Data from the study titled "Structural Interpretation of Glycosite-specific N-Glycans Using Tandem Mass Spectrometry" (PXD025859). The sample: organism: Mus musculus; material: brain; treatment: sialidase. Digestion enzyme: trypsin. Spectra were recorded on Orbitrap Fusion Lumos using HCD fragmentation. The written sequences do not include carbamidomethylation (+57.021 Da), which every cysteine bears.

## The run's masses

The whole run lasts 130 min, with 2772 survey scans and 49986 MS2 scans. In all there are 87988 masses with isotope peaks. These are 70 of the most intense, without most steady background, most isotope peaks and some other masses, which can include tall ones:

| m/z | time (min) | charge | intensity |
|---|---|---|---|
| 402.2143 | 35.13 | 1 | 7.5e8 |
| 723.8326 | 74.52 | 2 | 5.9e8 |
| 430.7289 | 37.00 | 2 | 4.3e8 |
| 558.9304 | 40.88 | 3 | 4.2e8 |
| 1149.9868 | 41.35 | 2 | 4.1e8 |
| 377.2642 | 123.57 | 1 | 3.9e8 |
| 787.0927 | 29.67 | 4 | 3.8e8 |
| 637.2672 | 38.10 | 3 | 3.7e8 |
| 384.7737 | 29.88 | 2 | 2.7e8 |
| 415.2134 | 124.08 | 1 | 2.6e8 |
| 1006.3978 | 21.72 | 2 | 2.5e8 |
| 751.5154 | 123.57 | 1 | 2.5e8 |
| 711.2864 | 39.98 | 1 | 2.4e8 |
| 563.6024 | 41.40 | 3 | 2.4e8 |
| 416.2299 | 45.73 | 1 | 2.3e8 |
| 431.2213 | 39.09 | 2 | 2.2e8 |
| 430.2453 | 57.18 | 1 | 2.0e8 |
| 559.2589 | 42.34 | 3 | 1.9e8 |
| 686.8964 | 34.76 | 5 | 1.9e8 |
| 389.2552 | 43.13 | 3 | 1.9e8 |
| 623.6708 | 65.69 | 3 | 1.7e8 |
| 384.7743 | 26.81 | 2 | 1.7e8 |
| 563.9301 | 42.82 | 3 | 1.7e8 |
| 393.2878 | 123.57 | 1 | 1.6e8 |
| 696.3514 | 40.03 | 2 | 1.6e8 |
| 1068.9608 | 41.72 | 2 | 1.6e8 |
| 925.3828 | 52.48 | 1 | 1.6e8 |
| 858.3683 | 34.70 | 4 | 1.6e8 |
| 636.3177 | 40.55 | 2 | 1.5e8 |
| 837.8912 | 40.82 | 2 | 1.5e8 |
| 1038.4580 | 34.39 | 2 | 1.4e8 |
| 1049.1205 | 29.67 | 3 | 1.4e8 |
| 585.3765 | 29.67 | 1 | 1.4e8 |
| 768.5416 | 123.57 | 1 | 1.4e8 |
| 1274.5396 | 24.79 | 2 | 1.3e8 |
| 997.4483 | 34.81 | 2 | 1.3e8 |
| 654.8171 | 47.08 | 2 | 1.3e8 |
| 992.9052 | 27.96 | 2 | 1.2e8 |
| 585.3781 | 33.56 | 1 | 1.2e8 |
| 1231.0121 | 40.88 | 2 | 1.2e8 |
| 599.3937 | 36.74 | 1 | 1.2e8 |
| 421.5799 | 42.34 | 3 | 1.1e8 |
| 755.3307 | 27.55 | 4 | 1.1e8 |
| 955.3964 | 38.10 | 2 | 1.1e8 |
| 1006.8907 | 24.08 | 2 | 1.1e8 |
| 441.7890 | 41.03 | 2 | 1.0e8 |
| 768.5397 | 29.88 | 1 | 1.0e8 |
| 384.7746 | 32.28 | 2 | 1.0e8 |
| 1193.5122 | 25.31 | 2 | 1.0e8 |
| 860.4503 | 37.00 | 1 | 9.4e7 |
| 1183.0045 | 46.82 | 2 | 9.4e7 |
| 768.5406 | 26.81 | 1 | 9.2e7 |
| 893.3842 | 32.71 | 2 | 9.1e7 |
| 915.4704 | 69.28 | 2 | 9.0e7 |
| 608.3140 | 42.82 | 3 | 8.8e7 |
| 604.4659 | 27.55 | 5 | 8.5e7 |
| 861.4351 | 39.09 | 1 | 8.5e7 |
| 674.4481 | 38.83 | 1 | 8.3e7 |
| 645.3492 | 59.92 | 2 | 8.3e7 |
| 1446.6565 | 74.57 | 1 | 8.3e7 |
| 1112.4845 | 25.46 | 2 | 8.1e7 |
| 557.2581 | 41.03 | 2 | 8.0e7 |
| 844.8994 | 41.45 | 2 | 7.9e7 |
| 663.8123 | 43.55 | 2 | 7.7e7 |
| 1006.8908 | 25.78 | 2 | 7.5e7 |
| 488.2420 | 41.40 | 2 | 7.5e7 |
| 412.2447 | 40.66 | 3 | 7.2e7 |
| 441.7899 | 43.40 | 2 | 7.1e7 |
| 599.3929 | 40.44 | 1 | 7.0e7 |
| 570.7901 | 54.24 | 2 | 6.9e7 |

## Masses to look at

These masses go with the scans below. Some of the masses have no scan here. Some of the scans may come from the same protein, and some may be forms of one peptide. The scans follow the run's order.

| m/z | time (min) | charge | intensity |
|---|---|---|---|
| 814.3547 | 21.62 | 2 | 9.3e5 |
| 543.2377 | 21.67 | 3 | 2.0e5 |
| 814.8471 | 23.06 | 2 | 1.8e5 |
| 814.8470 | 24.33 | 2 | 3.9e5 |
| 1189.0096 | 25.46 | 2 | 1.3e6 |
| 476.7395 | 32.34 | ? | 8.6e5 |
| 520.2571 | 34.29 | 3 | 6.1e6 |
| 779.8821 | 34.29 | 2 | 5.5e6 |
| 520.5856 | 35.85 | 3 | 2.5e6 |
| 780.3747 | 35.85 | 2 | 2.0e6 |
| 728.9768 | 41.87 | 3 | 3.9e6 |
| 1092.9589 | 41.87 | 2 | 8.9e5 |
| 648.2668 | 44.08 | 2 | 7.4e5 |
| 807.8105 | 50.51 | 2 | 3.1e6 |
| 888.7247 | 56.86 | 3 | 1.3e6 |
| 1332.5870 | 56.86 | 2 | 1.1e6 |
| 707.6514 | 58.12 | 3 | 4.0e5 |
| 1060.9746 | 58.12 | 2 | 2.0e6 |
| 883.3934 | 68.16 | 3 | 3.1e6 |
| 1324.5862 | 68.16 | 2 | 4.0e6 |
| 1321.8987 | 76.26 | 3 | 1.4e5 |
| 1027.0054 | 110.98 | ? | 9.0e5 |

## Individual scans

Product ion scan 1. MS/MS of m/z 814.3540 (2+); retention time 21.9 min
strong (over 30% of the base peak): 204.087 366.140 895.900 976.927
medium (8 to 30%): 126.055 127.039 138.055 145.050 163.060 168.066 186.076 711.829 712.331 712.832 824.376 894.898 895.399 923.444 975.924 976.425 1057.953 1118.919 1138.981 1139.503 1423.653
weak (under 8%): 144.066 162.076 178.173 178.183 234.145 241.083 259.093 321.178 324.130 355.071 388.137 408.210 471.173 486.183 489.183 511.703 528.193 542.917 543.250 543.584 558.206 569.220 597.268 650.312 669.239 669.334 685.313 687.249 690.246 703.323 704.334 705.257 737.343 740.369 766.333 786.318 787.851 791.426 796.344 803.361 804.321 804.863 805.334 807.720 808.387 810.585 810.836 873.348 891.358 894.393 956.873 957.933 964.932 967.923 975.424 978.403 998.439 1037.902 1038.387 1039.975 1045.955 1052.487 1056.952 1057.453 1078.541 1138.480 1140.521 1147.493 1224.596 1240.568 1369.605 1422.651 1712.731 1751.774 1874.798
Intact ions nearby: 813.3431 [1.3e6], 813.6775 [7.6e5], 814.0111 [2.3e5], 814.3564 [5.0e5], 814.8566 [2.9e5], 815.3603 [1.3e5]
Peptide: EEQ[+0.9840]TSEVSSNQSSSK
ID confidence: good, 90%
Protein: Trafficking protein particle complex subunit 12 (Trappc12, Q8K2L8)
Fragment matches: y8 = 824.376 | y9 = 923.444 | y7 = 737.343 | b7-H2O = 786.318 | y10 = 1052.487 | b7 = 804.321 | y12 = 1240.568 | b6-H2O = 687.249 | b6 = 705.257 | b4-H2O = 471.173 | y4 = 408.210 | y13²⁺ = 685.313 | b3 = 388.137 | y6 = 650.312 | b4 = 489.183 | b8 = 891.358 | y13 = 1369.605 | b2-H2O = 241.083 | b5-H2O = 558.206 | y2 = 234.145 | b2 = 259.093 | y3 = 321.178 | b8-H2O = 873.348

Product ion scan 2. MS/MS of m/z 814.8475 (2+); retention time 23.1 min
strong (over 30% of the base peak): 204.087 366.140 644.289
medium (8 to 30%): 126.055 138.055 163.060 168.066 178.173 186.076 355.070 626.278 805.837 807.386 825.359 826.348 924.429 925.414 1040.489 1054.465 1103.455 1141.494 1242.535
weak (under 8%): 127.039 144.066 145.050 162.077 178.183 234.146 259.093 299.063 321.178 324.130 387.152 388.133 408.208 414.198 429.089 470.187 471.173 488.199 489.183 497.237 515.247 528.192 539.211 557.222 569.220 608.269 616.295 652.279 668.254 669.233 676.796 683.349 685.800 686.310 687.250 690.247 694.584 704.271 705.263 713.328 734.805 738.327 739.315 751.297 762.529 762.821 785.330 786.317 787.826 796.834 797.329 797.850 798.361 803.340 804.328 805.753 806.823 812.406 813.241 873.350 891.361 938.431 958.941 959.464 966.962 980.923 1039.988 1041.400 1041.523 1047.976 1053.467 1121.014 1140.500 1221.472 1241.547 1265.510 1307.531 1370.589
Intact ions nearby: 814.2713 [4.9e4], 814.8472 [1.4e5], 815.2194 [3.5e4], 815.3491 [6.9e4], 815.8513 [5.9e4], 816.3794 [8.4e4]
Relative to scan 1, this peptide measures about 0.99 Da heavier. Recurring here: scan 1's b2, y2, y3 and y4. Moved by the same mass, divided by the ion's charge: that scan's y13 to 1370.589, y13²⁺ to 685.800.
Peptide: EEQTSEVSSN[+0.9840]Q[+0.9840]SSSK
ID confidence: good, 85%
Other contenders: EEQ[+0.9840]TSEVSSNQ[+0.9840]SSSK [speculative, 5%]
Protein: Trafficking protein particle complex subunit 12 (Trappc12, Q8K2L8)
Fragment matches for the leading candidate: y8 = 826.348 | y9 = 925.414 | y11 = 1141.494 | precursor-H2O²⁺ = 805.837 | y10 = 1054.465 | y12 = 1242.535 | y7 = 739.315 | b7-NH3 = 786.317 | y13²⁺ = 685.800 | b7-H2O = 785.330 | b4-H2O = 470.187 | b7 = 803.340 | b6-NH3 = 687.250 | y4 = 408.208 | b2 = 259.093 | y13 = 1370.589 | b4-NH3 = 471.173 | b4 = 488.199 | b6 = 704.271 | b5-H2O = 557.222 | y3 = 321.178 | y2 = 234.146 | b3 = 387.152 | y6 = 652.279 | y13-H2O²⁺ = 676.796 | b8-NH3 = 873.350 | b11 = 1221.472

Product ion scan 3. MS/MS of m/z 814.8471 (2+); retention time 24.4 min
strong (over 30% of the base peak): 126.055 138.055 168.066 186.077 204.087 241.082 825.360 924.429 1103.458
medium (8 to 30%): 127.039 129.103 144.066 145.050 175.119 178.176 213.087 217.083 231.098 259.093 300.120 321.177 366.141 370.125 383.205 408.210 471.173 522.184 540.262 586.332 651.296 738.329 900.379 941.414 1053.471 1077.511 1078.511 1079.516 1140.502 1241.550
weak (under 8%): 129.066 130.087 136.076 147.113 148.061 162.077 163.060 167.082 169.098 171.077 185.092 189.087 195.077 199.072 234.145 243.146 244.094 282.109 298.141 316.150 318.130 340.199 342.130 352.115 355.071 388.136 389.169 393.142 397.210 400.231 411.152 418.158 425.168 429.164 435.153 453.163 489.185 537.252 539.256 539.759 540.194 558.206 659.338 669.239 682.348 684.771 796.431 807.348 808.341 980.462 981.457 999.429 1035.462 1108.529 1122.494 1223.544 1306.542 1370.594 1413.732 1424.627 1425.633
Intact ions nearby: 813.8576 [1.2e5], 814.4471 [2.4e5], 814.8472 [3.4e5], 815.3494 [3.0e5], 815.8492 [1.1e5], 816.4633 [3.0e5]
The same precursor as scan 2. A modification may sit on another residue here, which would move the fragments between the two sites. Recurring here: that scan's b2, y2, y3, y4 and y13.
Peptide: EEQ[+0.9840]TSEVSSNQ[+0.9840]SSSK
ID confidence: firm, 98%
Protein: Trafficking protein particle complex subunit 12 (Trappc12, Q8K2L8)
Fragment matches: y8 = 825.360 | y9 = 924.429 | b2-H2O = 241.082 | y11 = 1140.502 | a2 = 231.098 | b2 = 259.093 | y7 = 738.329 | y1-H2O = 129.103 | y12 = 1241.550 | y10 = 1053.471 | y4 = 408.210 | b4-H2O = 471.173 | b3-H2O = 370.125 | Q[+0.9840]TS-H2O internal = 300.120 | y6 = 651.296 | y3 = 321.177 | y5 = 537.252 | b3 = 388.136 | y1 = 147.113 | y2 = 234.145 | y11-H2O = 1122.494 | y13 = 1370.594 | SEV internal = 316.150 | y8-H2O = 807.348 | y10-H2O = 1035.462 | Q[+0.9840]TS internal = 318.130 | SEV-H2O internal = 298.141 | b5-H2O = 558.206 | y1-NH3 = 130.087 | y12-H2O = 1223.544 | SSNQ[+0.9840] internal = 418.158 | b4 = 489.185

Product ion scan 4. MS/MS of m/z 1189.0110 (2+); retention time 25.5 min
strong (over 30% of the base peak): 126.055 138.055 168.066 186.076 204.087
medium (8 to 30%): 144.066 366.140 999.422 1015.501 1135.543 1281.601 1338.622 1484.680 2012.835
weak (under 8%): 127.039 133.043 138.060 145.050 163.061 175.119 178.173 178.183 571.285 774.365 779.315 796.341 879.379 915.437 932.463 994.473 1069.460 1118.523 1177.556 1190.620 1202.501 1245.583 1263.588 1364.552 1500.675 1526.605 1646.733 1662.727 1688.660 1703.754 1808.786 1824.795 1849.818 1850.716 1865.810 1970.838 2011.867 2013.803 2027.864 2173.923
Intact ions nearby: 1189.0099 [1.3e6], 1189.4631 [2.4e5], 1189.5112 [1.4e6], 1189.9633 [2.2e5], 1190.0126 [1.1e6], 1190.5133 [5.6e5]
Peptide: unassigned

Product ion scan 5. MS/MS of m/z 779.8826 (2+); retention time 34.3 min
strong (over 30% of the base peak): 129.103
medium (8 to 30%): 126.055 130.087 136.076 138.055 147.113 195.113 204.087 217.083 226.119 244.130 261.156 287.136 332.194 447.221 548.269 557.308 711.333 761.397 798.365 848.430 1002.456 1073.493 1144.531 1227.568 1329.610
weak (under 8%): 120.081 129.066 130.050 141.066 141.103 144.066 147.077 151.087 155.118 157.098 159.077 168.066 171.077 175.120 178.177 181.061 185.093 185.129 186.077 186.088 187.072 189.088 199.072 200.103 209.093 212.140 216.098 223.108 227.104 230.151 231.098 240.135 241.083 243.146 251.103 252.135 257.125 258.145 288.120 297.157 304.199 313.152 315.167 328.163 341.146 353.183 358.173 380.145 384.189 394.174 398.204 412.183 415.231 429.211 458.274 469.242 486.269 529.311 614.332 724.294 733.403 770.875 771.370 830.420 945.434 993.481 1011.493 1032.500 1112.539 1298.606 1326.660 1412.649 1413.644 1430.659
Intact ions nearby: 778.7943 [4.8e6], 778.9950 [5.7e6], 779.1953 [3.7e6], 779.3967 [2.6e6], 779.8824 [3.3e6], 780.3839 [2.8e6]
Peptide: KTGQAAGFSYTDANK
ID confidence: firm, 99%
Protein: Cytochrome c, somatic (Cycs, P62897)
Fragment matches: y1-H2O = 129.103 | y2 = 261.156 | y3 = 332.194 | immonium Y = 136.076 | y1 = 147.113 | y9 = 1002.456 | y10 = 1073.493 | y7 = 798.365 | y5 = 548.269 | y2-NH3 = 244.130 | y11 = 1144.531 | y4 = 447.221 | y1-NH3 = 130.087 | b8 = 761.397 | b9 = 848.430 | b12 = 1227.568 | TD internal = 217.083 | TGQ internal = 287.136 | b6 = 557.308 | y13 = 1329.610 | y6 = 711.333 | GQ internal = 186.088 | b5 = 486.269 | b10 = 1011.493 | SY-CO internal = 223.108 | TGQA internal = 358.173 | b9-H2O = 830.420 | y14 = 1430.659 | GQA internal = 257.125 | TG internal = 159.077 | b2 = 230.151 | b4-NH3 = 398.204 | y14-NH3 = 1413.644 | y8 = 945.434 | y2-H2O = 243.146 | TD-CO internal = 189.088 | b7 = 614.332 | b2-H2O = 212.140 | precursor-NH3²⁺ = 771.370 | a5 = 458.274 | DA internal = 187.072 | y3-NH3 = 315.167 | immonium F = 120.081 | SY internal = 251.103 | y4-H2O = 429.211 | TDA internal = 288.120 | TD-H2O internal = 199.072 | a6 = 529.311 | GQAA internal = 328.163 | b4 = 415.231 | YTD internal = 380.145 | a8 = 733.403 | b14 = 1412.649 | b13 = 1298.606 | b10-H2O = 993.481 | b11 = 1112.539 | b5-NH3 = 469.242 | AG internal = 129.066 | precursor-H2O²⁺ = 770.875 | TG-H2O internal = 141.066 | QA internal = 200.103

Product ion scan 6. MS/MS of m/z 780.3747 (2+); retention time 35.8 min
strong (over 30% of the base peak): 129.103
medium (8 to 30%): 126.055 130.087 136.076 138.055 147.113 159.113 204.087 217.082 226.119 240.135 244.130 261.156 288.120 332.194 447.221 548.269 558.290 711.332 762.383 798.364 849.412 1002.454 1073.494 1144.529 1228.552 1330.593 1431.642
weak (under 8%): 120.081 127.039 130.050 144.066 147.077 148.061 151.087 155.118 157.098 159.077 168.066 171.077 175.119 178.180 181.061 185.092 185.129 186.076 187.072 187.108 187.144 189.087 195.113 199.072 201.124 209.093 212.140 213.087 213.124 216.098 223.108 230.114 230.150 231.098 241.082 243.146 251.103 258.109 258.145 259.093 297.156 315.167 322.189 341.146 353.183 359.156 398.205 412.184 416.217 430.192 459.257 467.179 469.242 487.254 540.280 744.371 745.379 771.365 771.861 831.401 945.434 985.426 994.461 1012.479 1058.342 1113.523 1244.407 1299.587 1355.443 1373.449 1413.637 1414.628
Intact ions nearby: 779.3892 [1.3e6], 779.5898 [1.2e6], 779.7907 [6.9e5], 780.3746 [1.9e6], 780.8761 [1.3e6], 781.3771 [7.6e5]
Against scan 5, the neutral mass is about 0.98 Da heavier. Recurring here: that scan's y4, y5, y6, y7, y8, y9, y10 and y11. Moved by the same mass: that scan's b4 to 416.217, b5 to 487.254, b6 to 558.290, b8 to 762.383, b9 to 849.412.
Peptide: KTGQ[+0.9840]AAGFSYTDANK
ID confidence: firm, 98%
Protein: Cytochrome c, somatic (Cycs, P62897)
Fragment matches: y1-H2O = 129.103 | y9 = 1002.454 | y2 = 261.156 | y3 = 332.194 | y1 = 147.113 | immonium Y = 136.076 | y10 = 1073.494 | y5 = 548.269 | y13 = 1330.593 | y7 = 798.364 | y14 = 1431.642 | y2-NH3 = 244.130 | y1-NH3 = 130.087 | TD internal = 217.082 | y11 = 1144.529 | b12 = 1228.552 | y4 = 447.221 | b8 = 762.383 | b9 = 849.412 | TGQ[+0.9840] internal = 288.120 | b6 = 558.290 | y6 = 711.332 | TD-CO internal = 189.087 | GQ[+0.9840] internal = 187.072 | SY-CO internal = 223.108 | y14-NH3 = 1414.628 | b2 = 230.150 | GQ[+0.9840]A internal = 258.109 | b10 = 1012.479 | b9-H2O = 831.401 | TG internal = 159.077 | TGQ[+0.9840]A internal = 359.156 | y8 = 945.434 | b14 = 1413.637 | b4 = 416.217 | b13 = 1299.587 | precursor-NH3²⁺ = 771.861 | immonium F = 120.081 | b2-H2O = 212.140 | a5 = 459.257 | b5 = 487.254 | y3-NH3 = 315.167 | y2-H2O = 243.146 | TD-H2O internal = 199.072 | b10-H2O = 994.461 | y4-NH3 = 430.192 | SY internal = 251.103 | precursor-H2O²⁺ = 771.365 | b4-H2O = 398.205 | b8-H2O = 744.371 | b5-H2O = 469.242 | b6-H2O = 540.280 | b2-NH3 = 213.124 | b11 = 1113.523 | y9-NH3 = 985.426 | SYTD internal = 467.179

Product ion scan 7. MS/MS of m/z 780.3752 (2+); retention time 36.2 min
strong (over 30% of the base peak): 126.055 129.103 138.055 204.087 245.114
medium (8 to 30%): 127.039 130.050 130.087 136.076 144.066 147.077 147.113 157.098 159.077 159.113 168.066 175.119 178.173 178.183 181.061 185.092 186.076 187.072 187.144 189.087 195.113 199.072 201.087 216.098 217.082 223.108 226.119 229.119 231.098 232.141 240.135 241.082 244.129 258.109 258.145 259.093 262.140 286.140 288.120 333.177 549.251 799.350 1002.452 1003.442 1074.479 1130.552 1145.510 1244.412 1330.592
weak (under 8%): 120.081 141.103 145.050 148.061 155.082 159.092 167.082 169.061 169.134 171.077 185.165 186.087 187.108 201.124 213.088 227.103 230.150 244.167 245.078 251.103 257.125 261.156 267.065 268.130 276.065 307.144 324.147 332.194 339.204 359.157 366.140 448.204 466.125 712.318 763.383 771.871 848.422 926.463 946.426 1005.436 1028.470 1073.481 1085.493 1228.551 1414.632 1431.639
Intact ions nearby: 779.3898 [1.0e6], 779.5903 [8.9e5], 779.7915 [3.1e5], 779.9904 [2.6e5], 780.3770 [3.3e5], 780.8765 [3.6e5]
Same precursor as scan 6 and at about the same time. A modification may sit on another residue here, which would move the fragments between the two sites. Shared peaks include that scan's b2, y1, y13 and y14.
Peptide: KTGQAAGFSYTDAN[+0.9840]K
ID confidence: good, 85%
Protein: Cytochrome c, somatic (Cycs, P62897)
Fragment matches: y1-H2O = 129.103 | y2-NH3 = 245.114 | immonium Y = 136.076 | y1 = 147.113 | y9 = 1003.442 | y1-NH3 = 130.087 | y11 = 1145.510 | y13 = 1330.592 | y10 = 1074.479 | y3 = 333.177 | y7 = 799.350 | y5 = 549.251 | TDA internal = 288.120 | y2 = 262.140 | y2-H2O = 244.129 | y14 = 1431.639 | b2 = 230.150 | immonium F = 120.081 | y4 = 448.204 | y6 = 712.318 | b9 = 848.422 | y8 = 946.426 | GQA internal = 257.125 | y14-NH3 = 1414.632

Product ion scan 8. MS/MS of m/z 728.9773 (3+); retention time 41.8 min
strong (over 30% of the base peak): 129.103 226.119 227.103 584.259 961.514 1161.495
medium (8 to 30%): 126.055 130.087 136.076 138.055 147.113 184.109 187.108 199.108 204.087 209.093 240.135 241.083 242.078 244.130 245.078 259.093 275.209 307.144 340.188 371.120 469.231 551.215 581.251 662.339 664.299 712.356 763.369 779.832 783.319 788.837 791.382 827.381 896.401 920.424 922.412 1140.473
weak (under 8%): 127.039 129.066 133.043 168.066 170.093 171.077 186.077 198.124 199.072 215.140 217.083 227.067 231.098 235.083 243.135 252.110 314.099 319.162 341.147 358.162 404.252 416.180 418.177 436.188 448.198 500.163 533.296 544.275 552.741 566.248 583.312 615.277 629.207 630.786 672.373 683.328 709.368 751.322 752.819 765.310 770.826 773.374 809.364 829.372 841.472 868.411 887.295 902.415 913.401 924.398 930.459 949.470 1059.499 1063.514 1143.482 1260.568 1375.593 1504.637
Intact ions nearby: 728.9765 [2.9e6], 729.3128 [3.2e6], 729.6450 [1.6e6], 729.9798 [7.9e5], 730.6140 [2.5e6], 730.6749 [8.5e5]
Peptide: DKPEIEDVGS[+79.9663]DEEEEEKK
ID confidence: firm, 99%
Protein: Heat shock protein HSP 90-alpha (Hsp90aa1, P07901)
Fragment matches: y1-H2O = 129.103 | b2-NH3 = 227.103 | b2-H2O = 226.119 | y10-H3PO4 = 1161.495 | b11-H3PO4²⁺ = 584.259 | y16-H3PO4²⁺ = 922.412 | b7 = 827.381 | PEI internal = 340.188 | y1 = 147.113 | b2 = 244.130 | y10-H3PO4²⁺ = 581.251 | y2 = 275.209 | PEIE internal = 469.231 | y1-NH3 = 130.087 | y6 = 791.382 | y5 = 662.339 | b6 = 712.356 | y7 = 920.424 | IED internal = 358.162 | b7-H2O = 809.364 | y12-H3PO4 = 1375.593 | y11-H3PO4 = 1260.568 | y4 = 533.296 | y13-H3PO4 = 1504.637 | PEIEDV internal = 683.328 | y11-H3PO4²⁺ = 630.786 | b5 = 583.312 | y3 = 404.252 | y7-H2O = 902.415 | y9-H3PO4²⁺ = 552.741 | y6-H2O = 773.374 | y13-H3PO4²⁺ = 752.819

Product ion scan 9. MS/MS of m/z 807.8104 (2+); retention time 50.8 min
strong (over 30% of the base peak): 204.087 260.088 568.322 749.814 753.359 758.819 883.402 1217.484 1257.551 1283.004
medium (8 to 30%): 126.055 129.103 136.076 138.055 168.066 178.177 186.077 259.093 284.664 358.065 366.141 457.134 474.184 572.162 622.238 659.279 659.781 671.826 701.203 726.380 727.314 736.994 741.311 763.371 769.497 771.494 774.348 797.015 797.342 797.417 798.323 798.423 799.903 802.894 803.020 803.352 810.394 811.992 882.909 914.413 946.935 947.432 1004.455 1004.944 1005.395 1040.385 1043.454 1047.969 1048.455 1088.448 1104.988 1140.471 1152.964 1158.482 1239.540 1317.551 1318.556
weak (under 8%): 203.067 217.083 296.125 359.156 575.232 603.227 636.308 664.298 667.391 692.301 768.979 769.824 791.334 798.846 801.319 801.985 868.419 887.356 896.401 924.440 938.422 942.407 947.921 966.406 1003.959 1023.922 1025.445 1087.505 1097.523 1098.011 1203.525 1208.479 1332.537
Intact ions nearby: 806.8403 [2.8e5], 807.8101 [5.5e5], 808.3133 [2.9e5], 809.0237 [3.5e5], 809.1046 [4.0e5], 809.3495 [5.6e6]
Peptide: ESDDKPEIEDVGS[+79.9663]D
ID confidence: firm, 99%
Protein: Heat shock protein HSP 90-alpha (Hsp90aa1, P07901)
Fragment matches: precursor-H3PO4²⁺ = 758.819 | y3-H3PO4 = 260.088 | b11 = 1257.551 | y3 = 358.065 | b8 = 914.413 | y9 = 1040.385 | b9 = 1043.454 | b11-H2O = 1239.540 | b10 = 1158.482 | y5 = 572.162 | y6 = 701.203 | y4 = 457.134 | b10-H2O = 1140.471 | y5-H3PO4 = 474.184 | b9-H2O = 1025.445 | y9-H3PO4 = 942.407 | y4-H3PO4 = 359.156 | b8-H2O = 896.401 | b2 = 217.083 | b13-H3PO4²⁺ = 692.301 | y6-H3PO4 = 603.227 | b5 = 575.232 | y2-H3PO4 = 203.067

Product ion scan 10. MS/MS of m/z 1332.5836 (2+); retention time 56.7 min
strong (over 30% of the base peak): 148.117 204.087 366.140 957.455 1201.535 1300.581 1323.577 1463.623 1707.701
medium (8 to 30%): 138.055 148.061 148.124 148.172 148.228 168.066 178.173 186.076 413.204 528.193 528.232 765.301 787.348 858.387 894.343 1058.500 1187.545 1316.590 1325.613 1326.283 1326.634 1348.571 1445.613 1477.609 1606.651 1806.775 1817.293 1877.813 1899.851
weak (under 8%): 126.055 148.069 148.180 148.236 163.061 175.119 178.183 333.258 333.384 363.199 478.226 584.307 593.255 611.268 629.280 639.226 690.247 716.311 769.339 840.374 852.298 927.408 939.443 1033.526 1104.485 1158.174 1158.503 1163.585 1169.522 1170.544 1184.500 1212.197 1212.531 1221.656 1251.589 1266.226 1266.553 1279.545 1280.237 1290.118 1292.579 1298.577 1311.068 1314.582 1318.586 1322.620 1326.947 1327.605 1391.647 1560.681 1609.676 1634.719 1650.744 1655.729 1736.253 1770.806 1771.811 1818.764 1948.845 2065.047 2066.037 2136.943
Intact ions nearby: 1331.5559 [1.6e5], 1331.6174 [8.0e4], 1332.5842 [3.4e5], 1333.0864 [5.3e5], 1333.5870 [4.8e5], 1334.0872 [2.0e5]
Peptide: PTVDDTSAAVTEEM[+15.9949]PPLEGDDDTSR
ID confidence: firm, 99%
Protein: Heat shock protein HSP 90-alpha (Hsp90aa1, P07901)
Fragment matches: y11 = 1201.535 | b14 = 1463.623 | precursor-H2O²⁺ = 1323.577 | precursor-CH4SO²⁺ = 1300.581 | b10 = 957.455 | y15 = 1707.701 | y7 = 765.301 | b13 = 1316.590 | b9 = 858.387 | y12 = 1348.571 | y13 = 1477.609 | b18 = 1899.851 | b14-H2O = 1445.613 | y14 = 1606.651 | y8 = 894.343 | b5 = 528.232 | y16 = 1806.775 | b8 = 787.348 | y17 = 1877.813 | b11 = 1058.500 | b12 = 1187.545 | b4 = 413.204 | y3 = 363.199 | y5 = 593.255 | y10 = 1104.485 | b10-H2O = 939.443 | b17 M+1 = 1771.811 | b8-H2O = 769.339 | y4 = 478.226 | y1 = 175.119 | b17 = 1770.806 | b13-H2O = 1298.577 | y20 = 2136.943 | y18 = 1948.845 | b9-H2O = 840.374 | b6 = 629.280 | b7 = 716.311 | b6-H2O = 611.268 | b15 = 1560.681 | y11-NH3 = 1184.500

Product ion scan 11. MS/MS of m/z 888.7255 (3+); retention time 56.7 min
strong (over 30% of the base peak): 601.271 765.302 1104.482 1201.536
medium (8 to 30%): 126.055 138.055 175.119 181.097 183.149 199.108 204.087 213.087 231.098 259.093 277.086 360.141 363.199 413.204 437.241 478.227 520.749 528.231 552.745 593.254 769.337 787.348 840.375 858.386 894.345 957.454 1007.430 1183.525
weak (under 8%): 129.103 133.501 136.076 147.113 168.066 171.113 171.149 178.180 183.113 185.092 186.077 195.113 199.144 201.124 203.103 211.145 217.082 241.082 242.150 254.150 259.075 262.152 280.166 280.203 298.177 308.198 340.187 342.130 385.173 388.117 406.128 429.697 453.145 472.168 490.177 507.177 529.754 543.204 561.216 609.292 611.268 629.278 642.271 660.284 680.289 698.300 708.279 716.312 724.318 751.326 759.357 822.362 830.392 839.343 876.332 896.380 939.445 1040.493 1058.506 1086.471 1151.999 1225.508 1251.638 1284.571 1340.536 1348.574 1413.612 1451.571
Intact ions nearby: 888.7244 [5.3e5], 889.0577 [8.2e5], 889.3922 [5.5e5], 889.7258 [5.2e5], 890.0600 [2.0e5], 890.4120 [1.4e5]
Same neutral mass as scan 10, in a different charge state and at about the same time. Shared peaks include that scan's y3, y4, y5, y7, y8, y10, y11 and y12.
Peptide: PTVDDTSAAVTEEM[+15.9949]PPLEGDDDTSR
ID confidence: firm, 99%
Protein: Heat shock protein HSP 90-alpha (Hsp90aa1, P07901)
Fragment matches: y11 = 1201.536 | y11²⁺ = 601.271 | y10 = 1104.482 | y7 = 765.302 | y8 = 894.345 | y3 = 363.199 | b9 = 858.386 | y5 = 593.254 | y9 = 1007.430 | y4 = 478.227 | y10²⁺ = 552.745 | TE internal = 231.098 | b4 = 413.204 | b9-H2O = 840.375 | b5 = 528.231 | TEE internal = 360.141 | b8 = 787.348 | b8-H2O = 769.337 | PL-CO internal = 183.149 | b10 = 957.454 | y11-H2O = 1183.525 | b2-H2O = 181.097 | b2 = 199.108 | EM[+15.9949] internal = 277.086 | PPLE internal = 437.241 | y1 = 175.119 | TE-H2O internal = 213.087 | EE internal = 259.093 | a2 = 171.113 | EEM[+15.9949]-H2O internal = 388.117 | b3-H2O = 280.166 | b7-H2O = 698.300 | b6 = 629.278 | TEEM[+15.9949] internal = 507.177 | PL internal = 211.145 | b11-H2O = 1040.493 | TE-CO internal = 203.103 | b6-H2O = 611.268 | y8-H2O = 876.332 | y12-CH4SO = 1284.571 | EE-H2O internal = 241.082 | b10-H2O = 939.445 | PPL internal = 308.198 | TV-H2O internal = 183.113 | TEE-H2O internal = 342.130 | b7 = 716.312 | EEM[+15.9949] internal = 406.128 | TV internal = 201.124 | a9 = 830.392 | y6 = 708.279 | a8 = 759.357 | PP internal = 195.113 | PLE internal = 340.187 | y12 = 1348.574 | b3 = 298.177 | y10-H2O = 1086.471 | PPLEGD internal = 609.292 | EM[+15.9949]-H2O internal = 259.075 | y2 = 262.152 | b11 = 1058.506 | AAV internal = 242.150 | y13-CH4SO = 1413.612 | DT internal = 217.082

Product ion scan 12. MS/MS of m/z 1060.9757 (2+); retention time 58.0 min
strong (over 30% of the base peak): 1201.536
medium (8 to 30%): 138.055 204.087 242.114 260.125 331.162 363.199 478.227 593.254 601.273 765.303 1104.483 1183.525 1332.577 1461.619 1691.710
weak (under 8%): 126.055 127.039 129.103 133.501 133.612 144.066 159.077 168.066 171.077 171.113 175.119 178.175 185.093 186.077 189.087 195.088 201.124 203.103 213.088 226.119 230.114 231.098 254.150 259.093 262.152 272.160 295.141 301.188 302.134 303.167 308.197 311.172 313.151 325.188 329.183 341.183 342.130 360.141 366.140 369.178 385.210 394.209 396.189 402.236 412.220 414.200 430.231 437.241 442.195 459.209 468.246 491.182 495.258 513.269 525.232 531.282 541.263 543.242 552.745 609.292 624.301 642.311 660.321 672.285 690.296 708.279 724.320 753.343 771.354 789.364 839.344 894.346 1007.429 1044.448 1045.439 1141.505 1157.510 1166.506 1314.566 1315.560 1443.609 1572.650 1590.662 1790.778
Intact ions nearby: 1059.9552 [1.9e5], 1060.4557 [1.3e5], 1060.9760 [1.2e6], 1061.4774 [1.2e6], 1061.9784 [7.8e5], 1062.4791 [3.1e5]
Compared with scan 10, this peptide measures about 543.22 Da lighter. Shared peaks include that scan's y1, y3, y4, y5, y7, y8, y10 and y11.
Peptide: TSAAVTEEMPPLEGDDDTSR
ID confidence: firm, 99%
Protein: Heat shock protein HSP 90-alpha (Hsp90aa1, P07901) (or a close relative)
Fragment matches: y11 = 1201.536 | b4 = 331.162 | y3 = 363.199 | y7 = 765.303 | y12 = 1332.577 | y5 = 593.254 | y4 = 478.227 | b3-H2O = 242.114 | y15 = 1691.710 | y10 = 1104.483 | b3 = 260.125 | y11-H2O = 1183.525 | y13 = 1461.619 | y11²⁺ = 601.273 | TEE internal = 360.141 | b5 = 430.231 | b5-H2O = 412.220 | b4-H2O = 313.151 | y14 = 1590.662 | y8 = 894.346 | y9 = 1007.429 | y1 = 175.119 | b2-H2O = 171.077 | TE internal = 231.098 | b8-H2O = 771.354 | a5 = 402.236 | SAA internal = 230.114 | b7-H2O = 642.311 | b8 = 789.364 | y13-H2O = 1443.609 | a4 = 303.167 | VT internal = 201.124 | PPLE internal = 437.241 | b6-H2O = 513.269 | SAAV internal = 329.183 | b2 = 189.087 | y16 = 1790.778 | y2 = 262.152 | EE internal = 259.093 | AVT internal = 272.160 | VTEE internal = 459.209 | TEE-H2O internal = 342.130 | b7 = 660.321 | y14-H2O = 1572.650 | PPLEGD internal = 609.292 | TE-H2O internal = 213.088 | b6 = 531.282 | AVT-H2O internal = 254.150 | y10²⁺ = 552.745 | y12-NH3 = 1315.560 | y12-H2O = 1314.566 | y6 = 708.279 | TEEM internal = 491.182 | AV internal = 171.113 | SA internal = 159.077 | TE-CO internal = 203.103 | PPL internal = 308.197

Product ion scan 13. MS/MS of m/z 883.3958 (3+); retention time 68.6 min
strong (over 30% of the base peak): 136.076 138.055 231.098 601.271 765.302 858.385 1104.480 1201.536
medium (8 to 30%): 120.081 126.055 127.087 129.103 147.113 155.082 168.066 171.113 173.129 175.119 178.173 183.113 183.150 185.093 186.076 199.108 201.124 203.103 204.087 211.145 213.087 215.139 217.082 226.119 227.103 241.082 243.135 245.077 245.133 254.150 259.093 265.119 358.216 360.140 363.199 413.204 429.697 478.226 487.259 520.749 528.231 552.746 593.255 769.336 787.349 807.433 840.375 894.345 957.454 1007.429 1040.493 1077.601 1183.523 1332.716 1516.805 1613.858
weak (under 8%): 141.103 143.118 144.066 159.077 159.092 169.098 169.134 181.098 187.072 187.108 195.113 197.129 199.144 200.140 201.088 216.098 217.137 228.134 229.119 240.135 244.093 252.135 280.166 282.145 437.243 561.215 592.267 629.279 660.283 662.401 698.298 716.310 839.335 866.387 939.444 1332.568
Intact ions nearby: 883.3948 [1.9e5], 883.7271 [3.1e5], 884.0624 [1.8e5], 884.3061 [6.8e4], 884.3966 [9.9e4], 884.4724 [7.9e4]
Relative to scan 10, the neutral mass is about 15.99 Da lighter. Shared peaks include that scan's y1, y3, y4, y5, y7, y8, y10 and y11. Moved by the same mass: scan 10's y12 to 1332.568.
Peptide: PTVDDTSAAVTEEMPPLEGDDDTSR
ID confidence: firm, 99%
Protein: Heat shock protein HSP 90-alpha (Hsp90aa1, P07901)
Fragment matches: y11 = 1201.536 | y11²⁺ = 601.271 | y10 = 1104.480 | b9 = 858.385 | TE internal = 231.098 | y7 = 765.302 | y1 = 175.119 | y8 = 894.345 | y3 = 363.199 | y5 = 593.255 | EE internal = 259.093 | PL-CO internal = 183.150 | y9 = 1007.429 | b9-H2O = 840.375 | b10 = 957.454 | y11-H2O = 1183.523 | y4 = 478.226 | y10²⁺ = 552.746 | EE-H2O internal = 241.082 | TEE internal = 360.140 | b8 = 787.349 | TV internal = 201.124 | TE-H2O internal = 213.087 | LE internal = 243.135 | b8-H2O = 769.336 | b2 = 199.108 | PL internal = 211.145 | b5 = 528.231 | b4 = 413.204 | b11-H2O = 1040.493 | TV-CO internal = 173.129 | DT internal = 217.082 | TV-H2O internal = 183.113 | a2 = 171.113 | TE-CO internal = 203.103 | LE-CO internal = 215.139 | b2-H2O = 181.098 | b10-H2O = 939.444 | y12 = 1332.568 | b6 = 629.279 | EG internal = 187.072 | SA internal = 159.077 | b3-H2O = 280.166 | PP internal = 195.113 | y11-H2O²⁺ = 592.267 | b7 = 716.310 | PPLE internal = 437.243 | b7-H2O = 698.298

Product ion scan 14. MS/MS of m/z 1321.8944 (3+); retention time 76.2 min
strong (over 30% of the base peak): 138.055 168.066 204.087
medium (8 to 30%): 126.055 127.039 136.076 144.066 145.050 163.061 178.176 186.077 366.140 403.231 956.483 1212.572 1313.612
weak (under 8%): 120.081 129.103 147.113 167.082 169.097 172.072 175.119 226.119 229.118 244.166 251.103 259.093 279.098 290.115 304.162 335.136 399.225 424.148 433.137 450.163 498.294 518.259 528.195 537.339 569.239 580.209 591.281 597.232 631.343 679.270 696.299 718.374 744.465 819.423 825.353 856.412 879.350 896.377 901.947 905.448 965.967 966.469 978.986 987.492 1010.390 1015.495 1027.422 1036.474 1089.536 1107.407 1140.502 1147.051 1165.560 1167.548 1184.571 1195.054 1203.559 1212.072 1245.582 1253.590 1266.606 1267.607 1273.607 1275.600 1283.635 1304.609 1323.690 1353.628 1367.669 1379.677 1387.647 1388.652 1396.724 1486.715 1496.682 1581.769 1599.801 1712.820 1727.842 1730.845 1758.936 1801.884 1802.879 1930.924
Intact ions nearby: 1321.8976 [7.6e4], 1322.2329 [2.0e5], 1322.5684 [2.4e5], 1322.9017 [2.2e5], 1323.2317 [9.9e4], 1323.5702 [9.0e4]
Peptide: GNYDFVEAMIVNN[+1540.5285]HTSLDVER
ID confidence: good, 90%
Protein: Neutral cholesterol ester hydrolase 1 (Nceh1, Q8BLF1)
Fragment matches: HexNAc = 204.087 | HexNAc fragment = 138.055 | HexNAc-2H2O = 168.066 | HexNAc-H2O = 186.077 | HexHexNAc = 366.140 | Y1²⁺ = 1313.612 | Y0²⁺ M+1 = 1212.572 | y3 = 403.231 | immonium Y = 136.076 | HexNAc fragment = 144.066 | y8 = 956.483 | y7 = 819.423 | y1 = 175.119 | Y0²⁺ = 1212.072 | y6 = 718.374 | y4 = 518.259 | b5 = 597.232 | immonium F = 120.081 | b8 = 896.377 | b4 = 450.163 | b9 = 1027.422 | b2 = 172.072 | b6 = 696.299 | y2 = 304.162 | y11 = 1283.635 | b6-NH3 = 679.270 | y10 = 1184.571 | b10 = 1140.502 | y10-NH3 = 1167.548 | Hex2HexNAc = 528.195 | YD internal = 279.098 | a5 = 569.239 | YD-CO internal = 251.103 | b8-NH3 = 879.350 | VE internal = 229.118 | y11-NH3 = 1266.606 | y12 = 1396.724 | y5 = 631.343 | y15 = 1727.842 | b3 = 335.136 | b9-NH3 = 1010.390 | b4-NH3 = 433.137 | y16-NH3²⁺ = 905.448 | b5-NH3 = 580.209 | y17-NH3²⁺ = 978.986 | y14-NH3 = 1581.769 | y17²⁺ = 987.492 | b12 = 1353.628

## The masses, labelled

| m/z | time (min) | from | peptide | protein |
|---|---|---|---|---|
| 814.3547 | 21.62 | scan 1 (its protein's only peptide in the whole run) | EEQ[+0.9840]TSEVSSNQSSSK | Trappc12 (rests on one peptide) |
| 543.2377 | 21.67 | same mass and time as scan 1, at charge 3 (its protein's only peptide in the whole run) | EEQ[+0.9840]TSEVSSNQSSSK | Trappc12 (rests on one peptide) |
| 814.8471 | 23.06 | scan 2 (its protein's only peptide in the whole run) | EEQTSEVSSN[+0.9840]Q[+0.9840]SSSK (site uncertain) | Trappc12 (rests on one peptide) |
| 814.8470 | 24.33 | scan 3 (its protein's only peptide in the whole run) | EEQ[+0.9840]TSEVSSNQ[+0.9840]SSSK | Trappc12 (rests on one peptide) |
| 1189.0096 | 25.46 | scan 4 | unknown | - |
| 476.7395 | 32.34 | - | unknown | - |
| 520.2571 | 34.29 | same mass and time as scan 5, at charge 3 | KTGQAAGFSYTDANK | Cycs |
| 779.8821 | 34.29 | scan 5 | KTGQAAGFSYTDANK | Cycs |
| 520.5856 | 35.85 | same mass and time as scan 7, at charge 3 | KTGQAAGFSYTDAN[+0.9840]K | Cycs |
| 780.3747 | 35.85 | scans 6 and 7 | KTGQ[+0.9840]AAGFSYTDANK | Cycs |
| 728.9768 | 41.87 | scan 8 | DKPEIEDVGS[+79.9663]DEEEEEKK | Hsp90aa1 |
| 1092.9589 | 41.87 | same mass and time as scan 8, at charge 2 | DKPEIEDVGS[+79.9663]DEEEEEKK | Hsp90aa1 |
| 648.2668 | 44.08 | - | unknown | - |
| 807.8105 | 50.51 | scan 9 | ESDDKPEIEDVGS[+79.9663]D | Hsp90aa1 |
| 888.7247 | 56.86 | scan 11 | PTVDDTSAAVTEEM[+15.9949]PPLEGDDDTSR | Hsp90aa1 |
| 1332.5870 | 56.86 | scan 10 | PTVDDTSAAVTEEM[+15.9949]PPLEGDDDTSR | Hsp90aa1 |
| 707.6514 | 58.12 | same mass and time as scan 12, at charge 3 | TSAAVTEEMPPLEGDDDTSR | Hsp90aa1 (or a close relative) |
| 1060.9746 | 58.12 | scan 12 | TSAAVTEEMPPLEGDDDTSR | Hsp90aa1 (or a close relative) |
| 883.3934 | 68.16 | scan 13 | PTVDDTSAAVTEEMPPLEGDDDTSR | Hsp90aa1 |
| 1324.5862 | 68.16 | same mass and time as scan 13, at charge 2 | PTVDDTSAAVTEEMPPLEGDDDTSR | Hsp90aa1 |
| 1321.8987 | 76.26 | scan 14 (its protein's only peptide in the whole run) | GNYDFVEAMIVNN[+1540.5285]HTSLDVER | Nceh1 (rests on one peptide) |
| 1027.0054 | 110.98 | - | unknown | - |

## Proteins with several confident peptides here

- Scans 8, 9, 10, 11, 12 and 13: 4 peptides of Heat shock protein HSP 90-alpha (Hsp90aa1, P07901). These scans cover residues 251-271 and 704-728 of its 733 residues. 1 of the peptides could also come from a close relative.